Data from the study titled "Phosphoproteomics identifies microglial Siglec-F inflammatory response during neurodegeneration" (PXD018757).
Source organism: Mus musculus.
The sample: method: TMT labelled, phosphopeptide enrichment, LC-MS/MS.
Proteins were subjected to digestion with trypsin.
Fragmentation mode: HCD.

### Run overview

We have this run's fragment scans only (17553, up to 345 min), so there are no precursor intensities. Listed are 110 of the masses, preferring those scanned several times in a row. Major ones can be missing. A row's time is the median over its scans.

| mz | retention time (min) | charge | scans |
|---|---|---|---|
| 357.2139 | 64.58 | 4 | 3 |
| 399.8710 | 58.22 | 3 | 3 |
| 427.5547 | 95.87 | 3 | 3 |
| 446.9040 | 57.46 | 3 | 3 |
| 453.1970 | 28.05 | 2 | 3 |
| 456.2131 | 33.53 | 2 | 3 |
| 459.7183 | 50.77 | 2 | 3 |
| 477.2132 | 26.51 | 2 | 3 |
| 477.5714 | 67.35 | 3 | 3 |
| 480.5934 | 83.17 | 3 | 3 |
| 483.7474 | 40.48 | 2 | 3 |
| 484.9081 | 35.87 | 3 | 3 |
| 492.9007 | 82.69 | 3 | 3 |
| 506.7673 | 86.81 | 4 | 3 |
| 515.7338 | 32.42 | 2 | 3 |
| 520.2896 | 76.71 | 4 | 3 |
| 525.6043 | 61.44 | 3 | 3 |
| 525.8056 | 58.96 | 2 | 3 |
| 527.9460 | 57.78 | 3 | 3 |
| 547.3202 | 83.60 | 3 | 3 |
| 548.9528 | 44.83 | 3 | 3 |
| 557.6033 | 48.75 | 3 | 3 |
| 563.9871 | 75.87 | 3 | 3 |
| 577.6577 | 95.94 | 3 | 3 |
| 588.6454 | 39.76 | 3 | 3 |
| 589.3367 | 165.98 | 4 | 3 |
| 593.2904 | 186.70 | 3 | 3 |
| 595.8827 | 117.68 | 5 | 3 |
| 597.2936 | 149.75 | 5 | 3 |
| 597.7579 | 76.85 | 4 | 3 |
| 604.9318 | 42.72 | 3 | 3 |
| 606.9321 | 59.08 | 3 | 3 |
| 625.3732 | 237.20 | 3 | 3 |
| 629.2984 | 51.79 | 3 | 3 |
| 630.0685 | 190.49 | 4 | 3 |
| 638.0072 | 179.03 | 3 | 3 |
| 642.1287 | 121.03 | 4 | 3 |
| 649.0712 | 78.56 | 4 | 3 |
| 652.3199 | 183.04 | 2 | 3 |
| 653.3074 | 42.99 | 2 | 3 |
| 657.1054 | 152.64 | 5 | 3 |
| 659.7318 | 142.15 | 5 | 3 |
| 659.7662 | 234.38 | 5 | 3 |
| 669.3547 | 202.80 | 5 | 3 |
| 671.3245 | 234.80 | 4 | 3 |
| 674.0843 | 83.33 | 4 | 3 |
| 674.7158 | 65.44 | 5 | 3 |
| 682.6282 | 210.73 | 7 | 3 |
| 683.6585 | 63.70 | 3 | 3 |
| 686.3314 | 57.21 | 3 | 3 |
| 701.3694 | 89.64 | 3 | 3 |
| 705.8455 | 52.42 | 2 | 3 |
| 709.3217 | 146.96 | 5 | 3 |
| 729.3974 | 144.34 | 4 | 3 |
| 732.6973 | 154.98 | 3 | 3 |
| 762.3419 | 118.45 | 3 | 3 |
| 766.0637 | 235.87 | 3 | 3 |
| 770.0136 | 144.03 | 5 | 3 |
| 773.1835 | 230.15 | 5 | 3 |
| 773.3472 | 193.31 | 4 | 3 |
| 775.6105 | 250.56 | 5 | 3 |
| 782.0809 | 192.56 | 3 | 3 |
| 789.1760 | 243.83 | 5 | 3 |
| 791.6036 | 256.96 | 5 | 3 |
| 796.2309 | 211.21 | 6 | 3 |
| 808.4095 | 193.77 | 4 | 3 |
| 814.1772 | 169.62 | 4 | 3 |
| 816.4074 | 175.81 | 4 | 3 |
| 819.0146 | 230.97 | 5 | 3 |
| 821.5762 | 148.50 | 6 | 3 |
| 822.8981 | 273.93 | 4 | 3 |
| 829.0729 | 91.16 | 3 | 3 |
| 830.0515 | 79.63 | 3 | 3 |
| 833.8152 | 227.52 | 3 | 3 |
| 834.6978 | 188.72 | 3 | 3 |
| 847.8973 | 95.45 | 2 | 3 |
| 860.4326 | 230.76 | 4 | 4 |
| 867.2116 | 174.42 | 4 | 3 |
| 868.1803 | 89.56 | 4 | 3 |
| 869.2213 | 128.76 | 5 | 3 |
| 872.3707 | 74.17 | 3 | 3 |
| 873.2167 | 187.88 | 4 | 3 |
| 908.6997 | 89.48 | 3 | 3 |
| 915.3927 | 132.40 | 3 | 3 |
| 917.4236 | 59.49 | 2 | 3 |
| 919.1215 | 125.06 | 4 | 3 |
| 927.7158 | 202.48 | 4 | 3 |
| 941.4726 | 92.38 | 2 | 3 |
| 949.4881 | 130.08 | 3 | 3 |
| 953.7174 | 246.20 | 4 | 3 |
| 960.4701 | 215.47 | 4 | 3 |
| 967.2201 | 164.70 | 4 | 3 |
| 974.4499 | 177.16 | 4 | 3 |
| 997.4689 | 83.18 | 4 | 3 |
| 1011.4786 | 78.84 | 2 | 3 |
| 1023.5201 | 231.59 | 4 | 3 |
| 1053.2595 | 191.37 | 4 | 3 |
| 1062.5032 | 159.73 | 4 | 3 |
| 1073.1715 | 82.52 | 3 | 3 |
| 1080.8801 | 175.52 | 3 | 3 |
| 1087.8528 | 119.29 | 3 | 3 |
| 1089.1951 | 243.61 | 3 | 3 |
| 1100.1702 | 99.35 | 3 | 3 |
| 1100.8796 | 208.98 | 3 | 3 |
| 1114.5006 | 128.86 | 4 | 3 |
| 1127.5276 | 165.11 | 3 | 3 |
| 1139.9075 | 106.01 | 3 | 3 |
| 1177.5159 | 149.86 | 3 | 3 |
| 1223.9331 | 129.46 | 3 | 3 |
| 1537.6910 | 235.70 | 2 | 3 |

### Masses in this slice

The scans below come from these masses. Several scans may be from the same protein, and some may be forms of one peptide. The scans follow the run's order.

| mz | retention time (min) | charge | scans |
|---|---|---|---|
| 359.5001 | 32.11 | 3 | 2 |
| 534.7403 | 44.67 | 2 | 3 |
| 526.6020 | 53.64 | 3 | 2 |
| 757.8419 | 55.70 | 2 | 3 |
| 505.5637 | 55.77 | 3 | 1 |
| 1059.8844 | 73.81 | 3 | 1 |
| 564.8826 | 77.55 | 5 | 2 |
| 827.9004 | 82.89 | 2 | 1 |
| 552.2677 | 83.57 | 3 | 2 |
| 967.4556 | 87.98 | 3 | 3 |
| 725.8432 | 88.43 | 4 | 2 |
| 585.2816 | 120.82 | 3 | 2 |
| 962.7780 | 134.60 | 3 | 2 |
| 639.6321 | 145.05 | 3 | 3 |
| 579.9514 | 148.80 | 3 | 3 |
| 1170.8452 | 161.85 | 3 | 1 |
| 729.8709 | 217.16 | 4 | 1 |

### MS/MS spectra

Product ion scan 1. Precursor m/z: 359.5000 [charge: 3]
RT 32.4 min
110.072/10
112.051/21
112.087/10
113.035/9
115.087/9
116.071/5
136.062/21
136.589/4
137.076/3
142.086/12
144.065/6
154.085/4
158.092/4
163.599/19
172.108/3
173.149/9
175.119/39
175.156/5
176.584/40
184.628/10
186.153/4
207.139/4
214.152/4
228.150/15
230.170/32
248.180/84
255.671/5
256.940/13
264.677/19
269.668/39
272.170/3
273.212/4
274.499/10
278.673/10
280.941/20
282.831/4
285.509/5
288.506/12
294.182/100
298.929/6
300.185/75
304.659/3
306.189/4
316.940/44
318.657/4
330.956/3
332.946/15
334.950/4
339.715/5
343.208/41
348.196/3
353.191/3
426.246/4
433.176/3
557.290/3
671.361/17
Peak identities: nothing assigned
ID: unidentified

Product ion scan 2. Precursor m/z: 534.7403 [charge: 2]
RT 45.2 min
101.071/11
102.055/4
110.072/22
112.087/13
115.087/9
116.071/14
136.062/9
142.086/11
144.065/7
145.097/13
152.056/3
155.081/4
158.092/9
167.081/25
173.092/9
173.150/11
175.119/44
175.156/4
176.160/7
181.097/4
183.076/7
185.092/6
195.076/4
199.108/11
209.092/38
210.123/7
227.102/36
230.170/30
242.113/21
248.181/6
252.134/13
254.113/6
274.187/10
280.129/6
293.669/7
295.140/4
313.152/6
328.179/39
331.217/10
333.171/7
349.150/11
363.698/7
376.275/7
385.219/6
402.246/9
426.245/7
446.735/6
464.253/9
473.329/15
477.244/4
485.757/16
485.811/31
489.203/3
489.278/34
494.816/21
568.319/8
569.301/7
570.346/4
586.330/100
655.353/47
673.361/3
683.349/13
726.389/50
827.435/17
Peak identities: 101.071 (Q immonium), 112.087 (R-NH3 immonium), 116.071 (a1), 144.065 (b1), 145.097 (internal TA-CO), 155.081 (internal TA-H2O), 158.092 (y1-NH3), 167.081 (internal PS-H2O), 173.092 (internal TA), 175.119 (y1), 185.092 (internal PS), 227.102 (b2-H2O), 274.187 (y2), 293.669 (y5(2+)), 295.140 (internal PSQ-H2O), 313.152 (internal PSQ), 328.179 (y6-H3PO4(2+)), 363.698 (y7-H3PO4(2+)), 385.219 (y3-NH3), 402.246 (y3), 489.278 (y4), 568.319 (y5-H2O), 569.301 (y5-NH3), 586.330 (y5), 655.353 (y6-H3PO4), 726.389 (y7-H3PO4), 827.435 (y8-H3PO4)
ID: [Acetyl]-TTAS[Phospho]PSQVR
Match probability: 99%

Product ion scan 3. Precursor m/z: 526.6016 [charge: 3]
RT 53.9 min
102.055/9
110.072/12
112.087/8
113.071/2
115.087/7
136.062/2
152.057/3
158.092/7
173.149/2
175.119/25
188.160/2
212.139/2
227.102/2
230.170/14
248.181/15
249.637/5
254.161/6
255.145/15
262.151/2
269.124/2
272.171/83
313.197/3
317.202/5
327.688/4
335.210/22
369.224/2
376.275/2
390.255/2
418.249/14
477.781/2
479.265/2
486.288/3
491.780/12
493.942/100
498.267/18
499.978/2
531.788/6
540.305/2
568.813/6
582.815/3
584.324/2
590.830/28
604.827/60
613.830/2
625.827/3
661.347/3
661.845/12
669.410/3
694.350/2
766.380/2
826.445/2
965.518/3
Peak identities: 102.055 (E immonium), 112.087 (R-NH3 immonium), 158.092 (y1-NH3), 175.119 (y1), 227.102 (internal PE), 230.170 (cleaved tag), 249.637 (y4(2+)), 254.161 (y2-H2O), 255.145 (y2-NH3), 272.171 (y2), 317.202 (b1), 327.688 (y5(2+)), 390.255 (a2), 418.249 (b2), 491.780 (b7-H3PO4(2+)), 493.942 (p-H3PO4(3+)), 498.267 (y4), 531.788 (y9-H3PO4(2+)), 540.305 (b8-H3PO4(2+)), 584.324 (b4-H3PO4), 604.827 (b9-H3PO4(2+)), 766.380 (y6-NH3), 826.445 (b6-H3PO4), 965.518 (y8-H3PO4)
ID: [TMT6plex]-STPS[Phospho]LERPEPR
Match probability: 99%

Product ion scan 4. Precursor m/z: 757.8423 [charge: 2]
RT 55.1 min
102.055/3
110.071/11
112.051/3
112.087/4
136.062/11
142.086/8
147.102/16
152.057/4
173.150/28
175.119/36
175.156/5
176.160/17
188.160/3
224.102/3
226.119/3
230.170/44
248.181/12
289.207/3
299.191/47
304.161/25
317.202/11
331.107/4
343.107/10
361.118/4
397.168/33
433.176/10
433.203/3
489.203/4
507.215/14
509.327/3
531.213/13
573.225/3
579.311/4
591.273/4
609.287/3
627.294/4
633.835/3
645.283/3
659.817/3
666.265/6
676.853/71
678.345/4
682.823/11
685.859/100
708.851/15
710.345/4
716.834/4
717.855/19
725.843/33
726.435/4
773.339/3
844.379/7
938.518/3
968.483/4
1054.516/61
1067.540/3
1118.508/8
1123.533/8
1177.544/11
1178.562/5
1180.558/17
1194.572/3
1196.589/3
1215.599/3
Peak identities: 102.055 (E immonium), 112.087 (R-NH3 immonium), 175.119 (y1), 230.170 (cleaved tag), 304.161 (y2), 397.168 (b1), 433.203 (y3), 509.327 (b3-H3PO4), 579.311 (a3), 645.283 (y5-CH4SO), 678.345 (b4), 708.851 (p-H3PO4(2+)), 725.843 (p-CH4SO(2+)), 773.339 (y6-CH4SO), 844.379 (y7-CH4SO), 1054.516 (y9-CH4SO), 1118.508 (y9)
ID: [TMT6plex]-S[Phospho]PLAQM[Oxidation]EEER
Match probability: 99%

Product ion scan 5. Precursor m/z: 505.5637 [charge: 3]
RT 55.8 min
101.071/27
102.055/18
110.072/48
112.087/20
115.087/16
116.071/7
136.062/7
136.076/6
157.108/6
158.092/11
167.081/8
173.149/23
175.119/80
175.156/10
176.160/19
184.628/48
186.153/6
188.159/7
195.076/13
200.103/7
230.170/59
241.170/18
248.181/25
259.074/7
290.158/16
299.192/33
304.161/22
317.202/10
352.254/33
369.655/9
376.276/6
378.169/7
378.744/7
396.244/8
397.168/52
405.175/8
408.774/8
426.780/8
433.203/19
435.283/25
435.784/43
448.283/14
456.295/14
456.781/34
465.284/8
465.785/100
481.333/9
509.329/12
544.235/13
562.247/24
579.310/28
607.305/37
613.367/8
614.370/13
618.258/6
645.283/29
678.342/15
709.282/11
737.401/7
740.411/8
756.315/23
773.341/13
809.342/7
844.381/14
The same neutral mass as scan 4, in a different charge state. Recurring here: that scan's b1, b4, y1, y2 and y3.
Peak identities: 101.071 (Q immonium), 102.055 (E immonium), 112.087 (R-NH3 immonium), 157.108 (y1-H2O), 158.092 (y1-NH3), 175.119 (y1), 230.170 (cleaved tag), 304.161 (y2), 396.244 (b2-H3PO4), 397.168 (b1), 433.203 (y3), 509.329 (b3-H3PO4), 544.235 (y4-H2O), 562.247 (y4), 579.310 (a3), 607.305 (b3), 645.283 (y5-CH4SO), 678.342 (b4), 709.282 (y5), 773.341 (y6-CH4SO), 844.381 (y7-CH4SO)
ID: [TMT6plex]-S[Phospho]PLAQM[Oxidation]EEER
Match probability: 99%

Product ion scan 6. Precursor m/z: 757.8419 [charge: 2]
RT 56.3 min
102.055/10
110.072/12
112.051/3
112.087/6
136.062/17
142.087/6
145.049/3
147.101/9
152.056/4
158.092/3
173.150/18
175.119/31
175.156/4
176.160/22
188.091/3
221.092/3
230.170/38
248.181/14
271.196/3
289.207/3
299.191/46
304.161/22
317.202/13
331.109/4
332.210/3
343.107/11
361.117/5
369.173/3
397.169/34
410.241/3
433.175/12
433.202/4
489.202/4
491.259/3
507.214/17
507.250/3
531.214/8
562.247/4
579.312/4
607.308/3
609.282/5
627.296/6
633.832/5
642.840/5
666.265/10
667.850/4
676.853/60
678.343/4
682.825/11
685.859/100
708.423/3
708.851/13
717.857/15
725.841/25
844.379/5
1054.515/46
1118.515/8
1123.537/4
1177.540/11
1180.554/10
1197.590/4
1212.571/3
Same neutral mass as scan 5, at another charge. The peaks in common include scan 5's b1, b3, b4, y1, y2, y3 and y4.
Peak identities: 102.055 (E immonium), 112.087 (R-NH3 immonium), 158.092 (y1-NH3), 175.119 (y1), 230.170 (cleaved tag), 304.161 (y2), 369.173 (a1), 397.169 (b1), 433.202 (y3), 562.247 (y4), 579.312 (a3), 607.308 (b3), 678.343 (b4), 708.423 (b5-H3PO4), 708.851 (p-H3PO4(2+)), 725.841 (p-CH4SO(2+)), 844.379 (y7-CH4SO), 1054.515 (y9-CH4SO), 1118.515 (y9)
ID: [TMT6plex]-S[Phospho]PLAQM[Oxidation]EEER
Match probability: 99%

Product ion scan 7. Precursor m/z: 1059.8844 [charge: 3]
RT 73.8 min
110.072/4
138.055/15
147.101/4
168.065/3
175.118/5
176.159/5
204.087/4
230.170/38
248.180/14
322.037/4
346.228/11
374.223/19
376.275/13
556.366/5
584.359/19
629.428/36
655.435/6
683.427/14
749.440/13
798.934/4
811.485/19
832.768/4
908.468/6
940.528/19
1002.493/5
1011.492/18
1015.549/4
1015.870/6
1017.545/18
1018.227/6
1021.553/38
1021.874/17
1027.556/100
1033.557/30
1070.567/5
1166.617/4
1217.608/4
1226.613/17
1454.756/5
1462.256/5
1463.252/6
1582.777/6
Peak identities: 230.170 (cleaved tag), 346.228 (a2), 374.223 (b2), 376.275 (y1), 556.366 (a4), 584.359 (b4), 629.428 (y3), 655.435 (a5), 683.427 (b5), 749.440 (y9-H3PO4(2+)), 811.485 (b6), 940.528 (b7), 1070.567 (y15-H3PO4(2+)), 1166.617 (b9), 1582.777 (b13)
ID: [TMT6plex]-GSPIVQEPEEASEPK[TMT6plex]EESS[Phospho]PRK[TMT6plex]
Match probability: 85%

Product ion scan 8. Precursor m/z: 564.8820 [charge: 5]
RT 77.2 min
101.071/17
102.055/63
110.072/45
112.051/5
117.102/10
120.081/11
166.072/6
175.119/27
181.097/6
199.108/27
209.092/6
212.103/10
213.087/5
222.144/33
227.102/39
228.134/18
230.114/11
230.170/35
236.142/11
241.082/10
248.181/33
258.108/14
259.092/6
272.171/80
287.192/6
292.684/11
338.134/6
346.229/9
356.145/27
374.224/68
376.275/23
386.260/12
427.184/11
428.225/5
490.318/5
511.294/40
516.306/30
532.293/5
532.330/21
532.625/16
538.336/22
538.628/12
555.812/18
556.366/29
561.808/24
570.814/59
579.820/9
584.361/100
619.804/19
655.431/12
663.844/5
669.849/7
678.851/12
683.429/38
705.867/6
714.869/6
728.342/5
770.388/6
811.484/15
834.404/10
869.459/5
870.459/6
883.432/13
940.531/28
Relative to scan 7, this peptide measures about 357.26 Da lighter. The peaks in common include scan 7's b2, b4, b5, b6 and b7. Shifted by that mass: that scan's y3 to 272.171 (y2 here).
Peak identities: 101.071 (Q immonium), 102.055 (E immonium), 175.119 (y1), 230.170 (cleaved tag), 272.171 (y2), 287.192 (b1), 338.134 (internal EPE-H2O), 346.229 (a2), 356.145 (internal EPE), 374.224 (b2), 427.184 (internal PEEA), 428.225 (y4-H3PO4), 556.366 (a4), 570.814 (y8-H3PO4(2+)), 584.361 (b4), 619.804 (y8(2+)), 655.431 (a5), 678.851 (y10-H3PO4(2+)), 683.429 (b5), 811.484 (b6), 940.531 (b7)
ID: [TMT6plex]-GSPIVQEPEEASEPK[TMT6plex]EESS[Phospho]PR
Match probability: 75%
Also possible: [TMT6plex]-GSPIVQEPEEASEPK[TMT6plex]EES[Phospho]SPR, 20%
The peaks do not settle the modification site.

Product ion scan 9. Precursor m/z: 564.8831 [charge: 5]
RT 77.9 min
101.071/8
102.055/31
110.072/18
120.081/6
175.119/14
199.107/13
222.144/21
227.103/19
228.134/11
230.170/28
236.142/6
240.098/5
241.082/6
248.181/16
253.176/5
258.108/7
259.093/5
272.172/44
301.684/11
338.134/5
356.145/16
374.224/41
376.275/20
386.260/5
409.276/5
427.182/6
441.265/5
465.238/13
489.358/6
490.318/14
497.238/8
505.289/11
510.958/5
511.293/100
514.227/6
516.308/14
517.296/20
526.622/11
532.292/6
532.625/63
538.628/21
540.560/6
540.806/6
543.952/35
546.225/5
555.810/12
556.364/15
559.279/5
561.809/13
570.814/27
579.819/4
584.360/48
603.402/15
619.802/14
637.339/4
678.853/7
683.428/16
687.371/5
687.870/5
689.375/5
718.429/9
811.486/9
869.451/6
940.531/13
Against scan 7, the neutral mass is about 357.25 Da lighter. Shared peaks include scan 7's b2, b4, b5, b6 and b7. Moved by the same mass: scan 7's y3 to 272.172 (y2 here).
Peak identities: 101.071 (Q immonium), 102.055 (E immonium), 175.119 (y1), 230.170 (cleaved tag), 272.172 (y2), 338.134 (internal EPE-H2O), 356.145 (internal EPE), 374.224 (b2), 427.182 (internal PEEA), 556.364 (a4), 570.814 (y8-H3PO4(2+)), 584.360 (b4), 619.802 (y8(2+)), 678.853 (y10-H3PO4(2+)), 683.428 (b5), 811.486 (b6), 940.531 (b7)
ID: [TMT6plex]-GSPIVQEPEEASEPK[TMT6plex]EESS[Phospho]PR
Match probability: 75%
Also possible: [TMT6plex]-GSPIVQEPEEASEPK[TMT6plex]EES[Phospho]SPR, 15%
The peaks do not settle the modification site.

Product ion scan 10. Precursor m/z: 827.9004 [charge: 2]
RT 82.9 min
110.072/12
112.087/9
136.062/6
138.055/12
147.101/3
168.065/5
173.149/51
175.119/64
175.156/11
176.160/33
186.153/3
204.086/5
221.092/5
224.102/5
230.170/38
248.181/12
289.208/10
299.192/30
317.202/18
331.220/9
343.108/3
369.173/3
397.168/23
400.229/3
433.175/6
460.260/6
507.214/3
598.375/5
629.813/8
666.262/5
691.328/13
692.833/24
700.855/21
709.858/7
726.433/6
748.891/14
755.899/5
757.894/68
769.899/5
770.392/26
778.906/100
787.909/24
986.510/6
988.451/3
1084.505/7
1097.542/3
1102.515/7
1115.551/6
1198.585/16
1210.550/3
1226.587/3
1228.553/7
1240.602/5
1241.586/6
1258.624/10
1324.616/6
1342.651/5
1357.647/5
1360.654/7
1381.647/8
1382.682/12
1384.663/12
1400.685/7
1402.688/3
Relative to scan 4, the neutral mass is about 140.12 Da heavier. The peaks in common include that scan's b1 and y1. Shifted by that mass: scan 4's y9 to 1258.624 (y10 here).
Peak identities: 112.087 (R-NH3 immonium), 175.119 (y1), 230.170 (cleaved tag), 331.220 (y2), 369.173 (a1), 397.168 (b1), 460.260 (y3), 629.813 (y10(2+)), 778.906 (p-H3PO4(2+)), 1097.542 (b8-H3PO4), 1226.587 (b9-H3PO4), 1240.602 (y10-H2O), 1241.586 (y10-NH3), 1258.624 (y10), 1382.682 (b10-H3PO4)
ID: [TMT6plex]-S[Phospho]PLAQMEEERR
Match probability: 90%

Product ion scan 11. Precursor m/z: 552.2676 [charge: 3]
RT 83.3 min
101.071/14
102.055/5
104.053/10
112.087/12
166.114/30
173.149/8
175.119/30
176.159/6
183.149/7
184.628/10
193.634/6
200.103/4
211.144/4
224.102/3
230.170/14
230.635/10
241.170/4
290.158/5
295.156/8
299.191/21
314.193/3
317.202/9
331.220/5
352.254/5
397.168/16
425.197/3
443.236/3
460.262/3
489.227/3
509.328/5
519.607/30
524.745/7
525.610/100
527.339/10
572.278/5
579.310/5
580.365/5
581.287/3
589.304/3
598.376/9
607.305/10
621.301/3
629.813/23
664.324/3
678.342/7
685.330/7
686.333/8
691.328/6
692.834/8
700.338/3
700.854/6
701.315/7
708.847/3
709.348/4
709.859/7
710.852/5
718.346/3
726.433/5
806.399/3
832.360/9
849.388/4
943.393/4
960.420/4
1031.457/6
The same neutral mass as scan 10, in a different charge state and at about the same time. Recurring here: scan 10's b1, y1, y2, y3 and y10(2+).
Peak identities: 101.071 (Q immonium), 102.055 (E immonium), 104.053 (M immonium), 112.087 (R-NH3 immonium), 166.114 (y2(2+)), 175.119 (y1), 183.149 (internal PL-CO), 200.103 (internal AQ), 211.144 (internal PL), 230.170 (cleaved tag), 230.635 (y3(2+)), 295.156 (y4(2+)), 314.193 (y2-NH3), 331.220 (y2), 397.168 (b1), 425.197 (y6(2+)), 443.236 (y3-NH3), 460.262 (y3), 489.227 (y7(2+)), 509.328 (b3-H3PO4), 519.607 (p-H3PO4(3+)), 524.745 (y8(2+)), 572.278 (y4-NH3), 579.310 (a3), 580.365 (b4-H3PO4), 581.287 (y9(2+)), 589.304 (y4), 607.305 (b3), 621.301 (y10-NH3(2+)), 629.813 (y10(2+)), 678.342 (b4), 700.338 (y5-H2O), 701.315 (y5-NH3), 718.346 (y5), 806.399 (b5), 832.360 (y6-NH3), 849.388 (y6), 960.420 (y7-NH3), 1031.457 (y8-NH3)
ID: [TMT6plex]-S[Phospho]PLAQMEEERR
Match probability: 99%

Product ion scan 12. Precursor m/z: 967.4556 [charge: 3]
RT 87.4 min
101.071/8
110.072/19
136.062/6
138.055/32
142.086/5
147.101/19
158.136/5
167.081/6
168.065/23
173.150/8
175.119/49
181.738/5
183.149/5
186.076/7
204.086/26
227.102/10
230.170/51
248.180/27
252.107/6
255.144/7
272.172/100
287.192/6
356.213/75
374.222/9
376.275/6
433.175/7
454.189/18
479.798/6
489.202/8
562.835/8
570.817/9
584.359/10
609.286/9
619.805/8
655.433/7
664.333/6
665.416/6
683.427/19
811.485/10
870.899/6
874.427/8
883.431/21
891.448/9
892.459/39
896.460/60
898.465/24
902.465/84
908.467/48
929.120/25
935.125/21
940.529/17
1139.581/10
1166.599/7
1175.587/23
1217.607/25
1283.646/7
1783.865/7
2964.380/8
Compared with scan 7, the neutral mass is about 277.29 Da lighter. Shared peaks include that scan's b2, b4, b5, b6 and b7.
Peak identities: 101.071 (Q immonium), 175.119 (y1), 230.170 (cleaved tag), 255.144 (y2-NH3), 272.172 (y2), 287.192 (b1), 356.213 (b2-H2O), 374.222 (b2), 570.817 (y8-H3PO4(2+)), 584.359 (b4), 619.805 (y8(2+)), 655.433 (a5), 665.416 (b5-H2O), 683.427 (b5), 811.485 (b6), 940.529 (b7)
ID: [TMT6plex]-GSPIVQEPEEAS[Phospho]EPK[TMT6plex]EESS[Phospho]PR
Match probability: 75%
Also possible: [TMT6plex]-GSPIVQEPEEAS[Phospho]EPK[TMT6plex]EES[Phospho]SPR, 10%
The peaks do not settle the modification site.

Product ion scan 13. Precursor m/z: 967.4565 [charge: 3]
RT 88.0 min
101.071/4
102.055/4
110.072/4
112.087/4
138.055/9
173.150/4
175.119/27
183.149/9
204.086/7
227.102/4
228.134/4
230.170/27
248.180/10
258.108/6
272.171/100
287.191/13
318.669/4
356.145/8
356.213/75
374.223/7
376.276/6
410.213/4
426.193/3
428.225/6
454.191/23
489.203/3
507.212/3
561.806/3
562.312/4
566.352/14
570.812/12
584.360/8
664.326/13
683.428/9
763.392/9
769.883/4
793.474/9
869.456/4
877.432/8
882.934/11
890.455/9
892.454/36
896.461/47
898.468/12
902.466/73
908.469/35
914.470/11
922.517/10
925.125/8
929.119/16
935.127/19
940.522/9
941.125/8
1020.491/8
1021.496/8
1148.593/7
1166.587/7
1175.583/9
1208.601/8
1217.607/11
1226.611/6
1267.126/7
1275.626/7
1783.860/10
Peak identities: 101.071 (Q immonium), 102.055 (E immonium), 112.087 (R-NH3 immonium), 175.119 (y1), 230.170 (cleaved tag), 272.171 (y2), 287.191 (b1), 356.145 (internal EPE), 356.213 (b2-H3PO4), 426.193 (a2), 428.225 (y4-H3PO4), 454.191 (b2), 566.352 (b4-H3PO4), 570.812 (y8-H3PO4(2+)), 584.360 (internal EPK[TMT6plex]), 664.326 (b4), 763.392 (b5), 793.474 (b6-H3PO4), 922.517 (b7-H3PO4), 1020.491 (b7), 1021.496 (b7 iso1)
ID: [TMT6plex]-GS[Phospho]PIVQEPEEASEPK[TMT6plex]EESS[Phospho]PR
Match probability: 90%
Also possible: [TMT6plex]-GS[Phospho]PIVQEPEEASEPK[TMT6plex]EES[Phospho]SPR, 10%
The peaks do not settle the modification site.

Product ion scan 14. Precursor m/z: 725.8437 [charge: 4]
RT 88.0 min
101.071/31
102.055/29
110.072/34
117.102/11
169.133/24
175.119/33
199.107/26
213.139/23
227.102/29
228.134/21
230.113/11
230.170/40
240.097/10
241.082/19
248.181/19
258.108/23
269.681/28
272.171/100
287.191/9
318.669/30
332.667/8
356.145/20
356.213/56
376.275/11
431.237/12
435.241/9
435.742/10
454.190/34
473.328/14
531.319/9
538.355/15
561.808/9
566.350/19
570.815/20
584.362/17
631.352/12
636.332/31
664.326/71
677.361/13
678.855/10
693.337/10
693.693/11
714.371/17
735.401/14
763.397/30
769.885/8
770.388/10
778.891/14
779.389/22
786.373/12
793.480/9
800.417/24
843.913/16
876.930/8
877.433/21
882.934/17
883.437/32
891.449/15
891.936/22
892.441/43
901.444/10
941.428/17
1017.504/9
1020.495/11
Same neutral mass as scan 13, at another charge and at about the same time. Recurring here: scan 13's b1, b2, b4, b5, b7, y1 and y2.
Peak identities: 101.071 (Q immonium), 102.055 (E immonium), 175.119 (y1), 230.170 (cleaved tag), 272.171 (y2), 287.191 (b1), 356.145 (internal EPE), 356.213 (b2-H3PO4), 454.190 (b2), 566.350 (b4-H3PO4), 570.815 (y8-H3PO4(2+)), 584.362 (internal EPK[TMT6plex]), 636.332 (a4), 664.326 (b4), 678.855 (y10-H3PO4(2+)), 714.371 (y11-H3PO4(2+)), 735.401 (a5), 763.397 (b5), 778.891 (y12-H3PO4(2+)), 779.389 (y12-H3PO4(2+) iso1), 793.480 (b6-H3PO4), 891.449 (b6), 891.936 (y14-H3PO4(2+)), 892.441 (y14-H3PO4(2+) iso1), 1020.495 (b7)
ID: [TMT6plex]-GS[Phospho]PIVQEPEEASEPK[TMT6plex]EESS[Phospho]PR
Match probability: 80%
Also possible: [TMT6plex]-GS[Phospho]PIVQEPEEASEPK[TMT6plex]EES[Phospho]SPR, 20%
The peaks do not settle the modification site.

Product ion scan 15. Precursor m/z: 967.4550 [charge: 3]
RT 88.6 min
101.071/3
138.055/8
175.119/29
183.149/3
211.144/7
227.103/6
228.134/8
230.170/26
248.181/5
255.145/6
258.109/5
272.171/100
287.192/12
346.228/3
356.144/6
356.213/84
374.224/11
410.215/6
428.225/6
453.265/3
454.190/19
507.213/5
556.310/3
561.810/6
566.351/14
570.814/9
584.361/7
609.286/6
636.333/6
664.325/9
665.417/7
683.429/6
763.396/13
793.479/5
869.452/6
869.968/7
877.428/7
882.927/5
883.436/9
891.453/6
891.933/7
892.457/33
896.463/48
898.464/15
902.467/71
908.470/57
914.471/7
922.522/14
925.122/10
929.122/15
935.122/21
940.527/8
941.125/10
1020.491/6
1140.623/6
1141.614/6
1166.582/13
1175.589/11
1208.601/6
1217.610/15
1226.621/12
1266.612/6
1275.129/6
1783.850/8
The same precursor as scan 13. The peaks in common include scan 13's b1, b2, b4, b5, b7, y1 and y2.
Peak identities: 101.071 (Q immonium), 175.119 (y1), 230.170 (cleaved tag), 255.145 (y2-NH3), 272.171 (y2), 287.192 (b1), 356.144 (internal EPE), 356.213 (b2-H3PO4), 428.225 (y4-H3PO4), 453.265 (b3-H3PO4), 454.190 (b2), 566.351 (b4-H3PO4), 570.814 (y8-H3PO4(2+)), 584.361 (internal EPK[TMT6plex]), 636.333 (a4), 664.325 (b4), 665.417 (b5-H3PO4), 763.396 (b5), 793.479 (b6-H3PO4), 891.453 (b6), 891.933 (y14-H3PO4(2+)), 922.522 (b7-H3PO4), 1020.491 (b7), 1140.623 (y8-H3PO4)
ID: [TMT6plex]-GS[Phospho]PIVQEPEEASEPK[TMT6plex]EESS[Phospho]PR
Match probability: 90%
Also possible: [TMT6plex]-GS[Phospho]PIVQEPEEASEPK[TMT6plex]EES[Phospho]SPR, 5%
The peaks do not settle the modification site.

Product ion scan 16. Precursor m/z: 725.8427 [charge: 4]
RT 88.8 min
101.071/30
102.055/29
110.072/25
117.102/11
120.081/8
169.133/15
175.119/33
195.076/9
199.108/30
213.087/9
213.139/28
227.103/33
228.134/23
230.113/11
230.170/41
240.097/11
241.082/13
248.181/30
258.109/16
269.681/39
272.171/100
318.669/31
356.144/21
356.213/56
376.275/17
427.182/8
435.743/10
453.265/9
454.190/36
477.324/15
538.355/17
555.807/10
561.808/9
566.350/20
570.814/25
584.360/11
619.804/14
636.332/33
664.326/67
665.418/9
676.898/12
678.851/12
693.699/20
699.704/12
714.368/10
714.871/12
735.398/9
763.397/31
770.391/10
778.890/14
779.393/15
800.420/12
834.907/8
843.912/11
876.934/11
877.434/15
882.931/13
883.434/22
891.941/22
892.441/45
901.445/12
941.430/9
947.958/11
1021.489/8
Same neutral mass as scan 15, in a different charge state and at about the same time. The peaks in common include scan 15's b2, b4, b5, y1 and y2.
Peak identities: 101.071 (Q immonium), 102.055 (E immonium), 175.119 (y1), 230.170 (cleaved tag), 272.171 (y2), 356.144 (internal EPE), 356.213 (b2-H3PO4), 427.182 (internal PEEA), 453.265 (b3-H3PO4), 454.190 (b2), 566.350 (b4-H3PO4), 570.814 (y8-H3PO4(2+)), 584.360 (internal EPK[TMT6plex]), 619.804 (y8(2+)), 636.332 (a4), 664.326 (b4), 665.418 (b5-H3PO4), 678.851 (y10-H3PO4(2+)), 714.368 (y11-H3PO4(2+)), 714.871 (y11-H3PO4(2+) iso1), 735.398 (a5), 763.397 (b5), 778.890 (y12-H3PO4(2+)), 779.393 (y12-H3PO4(2+) iso1), 891.941 (y14-H3PO4(2+)), 892.441 (y14-H3PO4(2+) iso1)
ID: [TMT6plex]-GS[Phospho]PIVQEPEEASEPK[TMT6plex]EESS[Phospho]PR
Match probability: 80%
Also possible: [TMT6plex]-GS[Phospho]PIVQEPEEASEPK[TMT6plex]EES[Phospho]SPR, 20%
The peaks do not settle the modification site.

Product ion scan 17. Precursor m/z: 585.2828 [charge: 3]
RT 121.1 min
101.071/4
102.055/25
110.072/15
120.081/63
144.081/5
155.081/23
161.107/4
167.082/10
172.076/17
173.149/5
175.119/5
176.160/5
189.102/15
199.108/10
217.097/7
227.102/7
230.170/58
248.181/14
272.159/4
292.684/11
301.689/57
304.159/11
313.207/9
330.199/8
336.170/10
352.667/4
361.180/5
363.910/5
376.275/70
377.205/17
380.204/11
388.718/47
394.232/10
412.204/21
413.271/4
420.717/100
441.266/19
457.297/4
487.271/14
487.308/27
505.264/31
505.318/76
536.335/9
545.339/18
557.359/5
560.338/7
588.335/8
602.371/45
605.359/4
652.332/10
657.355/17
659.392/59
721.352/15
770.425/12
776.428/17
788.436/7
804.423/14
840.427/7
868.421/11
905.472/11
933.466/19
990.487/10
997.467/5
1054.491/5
Peak identities: 101.071 (Q immonium), 102.055 (E immonium), 120.081 (F immonium), 155.081 (internal GP), 199.108 (internal PE-CO), 227.102 (internal PE), 230.170 (cleaved tag), 292.684 (y3-H2O(2+)), 301.689 (y3(2+)), 330.199 (y4(2+)), 376.275 (y1), 377.205 (b1), 441.266 (b2-CH4SO), 487.308 (y2-H2O), 505.264 (b2), 505.318 (y2), 588.335 (b3-CH4SO), 602.371 (y3), 652.332 (b3), 659.392 (y4), 721.352 (b4-H3PO4), 770.425 (y5-H2O), 788.436 (y5), 868.421 (b5-H3PO4), 997.467 (b6-H3PO4), 1054.491 (b7-H3PO4)
ID: [TMT6plex]-M[Oxidation]QFS[Phospho]FEGPEK[TMT6plex]
Match probability: 99%

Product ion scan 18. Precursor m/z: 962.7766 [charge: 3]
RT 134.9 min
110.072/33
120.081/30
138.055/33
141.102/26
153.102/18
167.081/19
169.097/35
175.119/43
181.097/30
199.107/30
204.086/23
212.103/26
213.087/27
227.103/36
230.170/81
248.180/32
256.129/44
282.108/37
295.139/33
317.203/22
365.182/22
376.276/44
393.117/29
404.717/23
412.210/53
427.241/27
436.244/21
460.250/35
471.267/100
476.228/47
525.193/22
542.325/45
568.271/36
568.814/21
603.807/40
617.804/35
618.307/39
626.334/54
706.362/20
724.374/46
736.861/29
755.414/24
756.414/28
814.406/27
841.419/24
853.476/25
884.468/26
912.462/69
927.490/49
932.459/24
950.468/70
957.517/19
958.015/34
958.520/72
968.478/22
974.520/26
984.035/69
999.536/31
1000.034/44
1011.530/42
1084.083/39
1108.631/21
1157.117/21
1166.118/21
Peak identities: 120.081 (F immonium), 175.119 (y1), 230.170 (cleaved tag), 256.129 (internal PAS), 317.203 (b1), 393.117 (internal S[Phospho]PGA), 427.241 (b6-H3PO4(2+)), 471.267 (y5), 476.228 (b6(2+)), 542.325 (b3-H3PO4), 568.271 (b8(2+)), 568.814 (b9-H3PO4(2+)), 617.804 (b9(2+)), 618.307 (b9(2+) iso1), 724.374 (y8-H3PO4), 853.476 (b6-H3PO4), 950.468 (y10-H3PO4)
ID: [TMT6plex]-SRS[Phospho]PVDSPVPASMFAPEPSS[Phospho]PGAAR
Match probability: 70%
Also possible: [TMT6plex]-SRS[Phospho]PVDSPVPASMFAPEPS[Phospho]SPGAAR, 20%
The peaks do not settle the modification site.

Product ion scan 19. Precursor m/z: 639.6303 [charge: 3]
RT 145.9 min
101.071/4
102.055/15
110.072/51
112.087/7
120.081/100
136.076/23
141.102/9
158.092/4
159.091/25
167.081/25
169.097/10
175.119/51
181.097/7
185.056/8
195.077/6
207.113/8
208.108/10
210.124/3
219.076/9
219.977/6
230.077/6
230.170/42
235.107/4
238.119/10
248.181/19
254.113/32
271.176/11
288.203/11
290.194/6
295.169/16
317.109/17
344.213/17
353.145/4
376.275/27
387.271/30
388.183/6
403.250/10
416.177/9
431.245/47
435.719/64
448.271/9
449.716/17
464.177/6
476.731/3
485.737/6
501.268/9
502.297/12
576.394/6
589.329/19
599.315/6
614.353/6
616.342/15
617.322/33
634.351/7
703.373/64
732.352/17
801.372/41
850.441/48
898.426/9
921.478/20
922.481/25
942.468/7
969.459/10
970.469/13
Peak identities: 112.087 (R-NH3 immonium), 120.081 (F immonium), 141.102 (internal PA-CO), 158.092 (y1-NH3), 159.091 (W immonium), 169.097 (internal PA), 175.119 (y1), 207.113 (internal FS-CO), 230.077 (internal ND), 230.170 (cleaved tag), 235.107 (internal FS), 271.176 (y2-NH3), 288.203 (y2), 317.109 (internal SND), 344.213 (b1), 387.271 (y3), 403.250 (a2), 416.177 (internal SNDV), 431.245 (b2), 464.177 (internal FSND), 502.297 (y4), 589.329 (a3), 599.315 (b3-H2O), 616.342 (y5), 617.322 (b3), 703.373 (y6), 732.352 (b4), 801.372 (b5-H3PO4), 850.441 (y7), 898.426 (b6-H3PO4), 921.478 (y8), 969.459 (b7-H3PO4)
ID: [TMT6plex]-NSWDS[Phospho]PAFSNDVIR
Match probability: 99%

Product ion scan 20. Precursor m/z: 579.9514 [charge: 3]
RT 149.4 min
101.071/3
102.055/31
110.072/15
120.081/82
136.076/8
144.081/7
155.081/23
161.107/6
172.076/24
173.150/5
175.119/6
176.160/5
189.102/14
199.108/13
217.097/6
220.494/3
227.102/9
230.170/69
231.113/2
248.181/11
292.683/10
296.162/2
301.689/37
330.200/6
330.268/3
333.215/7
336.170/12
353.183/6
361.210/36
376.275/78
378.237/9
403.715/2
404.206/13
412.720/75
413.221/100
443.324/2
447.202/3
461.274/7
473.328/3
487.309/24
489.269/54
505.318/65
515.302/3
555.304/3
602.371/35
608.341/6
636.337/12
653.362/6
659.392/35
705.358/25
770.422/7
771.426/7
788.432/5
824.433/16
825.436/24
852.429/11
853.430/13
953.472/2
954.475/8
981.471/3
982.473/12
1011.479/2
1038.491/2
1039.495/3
Compared with scan 17, the neutral mass is about 15.99 Da lighter. Shared peaks include scan 17's y1, y2, y3, y3(2+), y4, y4(2+) and y5. Moved by the same mass: that scan's b1 to 361.210, b2 to 489.269, b3 to 636.337.
Peak identities: 101.071 (Q immonium), 102.055 (E immonium), 120.081 (F immonium), 155.081 (internal GP), 199.108 (internal PE-CO), 227.102 (internal PE), 230.170 (cleaved tag), 292.683 (y3-H2O(2+)), 301.689 (y3(2+)), 330.200 (y4(2+)), 333.215 (a1), 361.210 (b1), 376.275 (y1), 461.274 (a2), 487.309 (y2-H2O), 489.269 (b2), 505.318 (y2), 602.371 (y3), 608.341 (a3), 636.337 (b3), 659.392 (y4), 705.358 (b4-H3PO4), 770.422 (y5-H2O), 788.432 (y5), 852.429 (b5-H3PO4), 981.471 (b6-H3PO4), 1038.491 (b7-H3PO4)
ID: [TMT6plex]-MQFS[Phospho]FEGPEK[TMT6plex]
Match probability: 99%

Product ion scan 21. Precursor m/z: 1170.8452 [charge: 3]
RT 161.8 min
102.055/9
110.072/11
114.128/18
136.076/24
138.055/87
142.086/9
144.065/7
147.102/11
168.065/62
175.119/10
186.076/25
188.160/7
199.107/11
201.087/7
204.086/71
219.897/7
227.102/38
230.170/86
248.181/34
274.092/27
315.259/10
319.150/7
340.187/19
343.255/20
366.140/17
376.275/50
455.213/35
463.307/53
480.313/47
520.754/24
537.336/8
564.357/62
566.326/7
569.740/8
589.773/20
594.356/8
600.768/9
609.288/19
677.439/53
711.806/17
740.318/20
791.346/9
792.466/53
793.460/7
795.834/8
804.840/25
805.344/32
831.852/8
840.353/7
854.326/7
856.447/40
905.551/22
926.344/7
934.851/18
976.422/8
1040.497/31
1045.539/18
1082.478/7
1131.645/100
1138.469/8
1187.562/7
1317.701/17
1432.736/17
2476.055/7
Peak identities: 102.055 (E immonium), 110.072 (H immonium), 199.107 (internal EP-CO), 201.087 (internal EA), 227.102 (internal EP), 230.170 (cleaved tag), 315.259 (a1), 340.187 (internal PEL), 343.255 (b1), 376.275 (y1), 455.213 (internal PELD), 463.307 (y2), 480.313 (b2), 520.754 (b8-H3PO4(2+)), 537.336 (b3), 564.357 (y3), 566.326 (y8(2+)), 569.740 (b8(2+)), 594.356 (b4), 600.768 (b9-H3PO4(2+)), 677.439 (y4), 792.466 (y5), 856.447 (b6), 905.551 (y6), 934.851 (b15-H3PO4(2+)), 1040.497 (b8-H3PO4), 1131.645 (y8), 1138.469 (b8), 1317.701 (y10)
ID: [TMT6plex]-LHGGFDS[Phospho]DC[Carbamidomethyl]S[Phospho]EDGEALNGEPELDLTSK[TMT6plex]
Match probability: 99%

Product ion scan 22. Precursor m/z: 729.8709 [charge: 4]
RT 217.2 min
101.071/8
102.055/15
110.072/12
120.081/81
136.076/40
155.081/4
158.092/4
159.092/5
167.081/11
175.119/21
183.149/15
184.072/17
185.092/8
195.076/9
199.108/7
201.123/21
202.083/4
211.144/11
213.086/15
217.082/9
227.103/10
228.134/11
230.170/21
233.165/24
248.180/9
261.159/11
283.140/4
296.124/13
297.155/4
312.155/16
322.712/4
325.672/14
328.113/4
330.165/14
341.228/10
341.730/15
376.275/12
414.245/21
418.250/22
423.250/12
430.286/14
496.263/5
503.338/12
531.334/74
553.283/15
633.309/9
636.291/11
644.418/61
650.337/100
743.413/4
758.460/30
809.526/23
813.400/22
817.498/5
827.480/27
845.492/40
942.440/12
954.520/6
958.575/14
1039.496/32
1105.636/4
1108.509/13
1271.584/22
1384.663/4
Peak identities: 102.055 (E immonium), 110.072 (H immonium), 120.081 (F immonium), 136.076 (Y immonium), 155.081 (internal PG), 158.092 (y1-NH3), 167.081 (internal PS-H2O), 175.119 (y1), 184.072 (internal NS-H2O), 185.092 (internal PS), 199.108 (internal PE-CO), 201.123 (internal SL), 202.083 (internal NS), 217.082 (internal TD), 227.103 (internal PE), 228.134 (internal IN), 230.170 (cleaved tag), 233.165 (internal LF-CO), 261.159 (internal LF), 312.155 (internal LTD-H2O), 325.672 (y6(2+)), 330.165 (internal LTD), 418.250 (b2), 496.263 (y4), 503.338 (a3), 531.334 (b3), 553.283 (y5), 633.309 (y6-NH3), 636.291 (y11-H3PO4(2+)), 644.418 (b4), 650.337 (y6), 758.460 (b5), 813.400 (y7), 817.498 (a6), 827.480 (b6-H2O), 845.492 (b6), 942.440 (y8), 958.575 (b7), 1039.496 (y9), 1105.636 (b8), 1108.509 (y10-H3PO4), 1271.584 (y11-H3PO4), 1384.663 (y12-H3PO4)
ID: [TMT6plex]-STLINSLFLTDLYS[Phospho]PEYPGPSHR
Match probability: 99%

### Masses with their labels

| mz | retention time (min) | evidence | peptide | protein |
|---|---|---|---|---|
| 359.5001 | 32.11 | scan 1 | unknown | - |
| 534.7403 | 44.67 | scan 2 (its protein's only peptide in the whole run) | [Acetyl]-TTAS[Phospho]PSQVR | Fth1 (rests on one peptide) |
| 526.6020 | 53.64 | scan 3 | [TMT6plex]-STPS[Phospho]LERPEPR | Iqsec1 |
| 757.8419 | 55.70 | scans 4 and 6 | [TMT6plex]-S[Phospho]PLAQM[Oxidation]EEER | Septin7 |
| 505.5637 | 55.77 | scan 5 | [TMT6plex]-S[Phospho]PLAQM[Oxidation]EEER | Septin7 |
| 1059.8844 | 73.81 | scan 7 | [TMT6plex]-GSPIVQEPEEASEPK[TMT6plex]EESS[Phospho]PRK[TMT6plex] | Ank2 |
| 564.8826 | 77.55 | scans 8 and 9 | [TMT6plex]-GSPIVQEPEEASEPK[TMT6plex]EESS[Phospho]PR (site uncertain) | Ank2 |
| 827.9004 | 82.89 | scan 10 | [TMT6plex]-S[Phospho]PLAQMEEERR | Septin7 |
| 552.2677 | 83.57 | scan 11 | [TMT6plex]-S[Phospho]PLAQMEEERR | Septin7 |
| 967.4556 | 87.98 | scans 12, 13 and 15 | [TMT6plex]-GS[Phospho]PIVQEPEEASEPK[TMT6plex]EESS[Phospho]PR (site uncertain) | Ank2 |
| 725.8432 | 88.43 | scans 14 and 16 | [TMT6plex]-GS[Phospho]PIVQEPEEASEPK[TMT6plex]EESS[Phospho]PR (site uncertain) | Ank2 |
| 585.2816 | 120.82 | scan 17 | [TMT6plex]-M[Oxidation]QFS[Phospho]FEGPEK[TMT6plex] | Iqsec1 |
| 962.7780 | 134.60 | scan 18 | [TMT6plex]-SRS[Phospho]PVDSPVPASMFAPEPSS[Phospho]PGAAR (site uncertain) | Gtpbp1 |
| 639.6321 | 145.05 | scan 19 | [TMT6plex]-NSWDS[Phospho]PAFSNDVIR | Iqsec1 |
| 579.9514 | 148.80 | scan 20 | [TMT6plex]-MQFS[Phospho]FEGPEK[TMT6plex] | Iqsec1 |
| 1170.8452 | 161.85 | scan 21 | [TMT6plex]-LHGGFDS[Phospho]DC[Carbamidomethyl]S[Phospho]EDGEALNGEPELDLTSK[TMT6plex] | Gtpbp1 |
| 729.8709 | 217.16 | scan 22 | [TMT6plex]-STLINSLFLTDLYS[Phospho]PEYPGPSHR | Septin7 |

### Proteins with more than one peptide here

- Scans 3, 17, 19 and 20: 3 peptides of IQ motif and SEC7 domain-containing protein 1 (Iqsec1, Q8R0S2). These scans cover residues 176-185, 359-369 and 509-522 of its 961 residues.
- Scans 4, 5, 6, 10, 11 and 22: 3 peptides of Septin-7 (Septin7, O55131). These scans cover residues 63-85 and 333-343 of its 436 residues.
- Scans 7, 8, 9, 12, 13, 14, 15 and 16: 2 peptides of Ankyrin-2 (Ank2, Q8C8R3). These scans cover residues 3763-3784 of its 3898 residues.
- Scans 18 and 21: 2 peptides of GTP-binding protein 1 (Gtpbp1, O08582). These scans cover residues 6-30 and 38-64 of its 668 residues.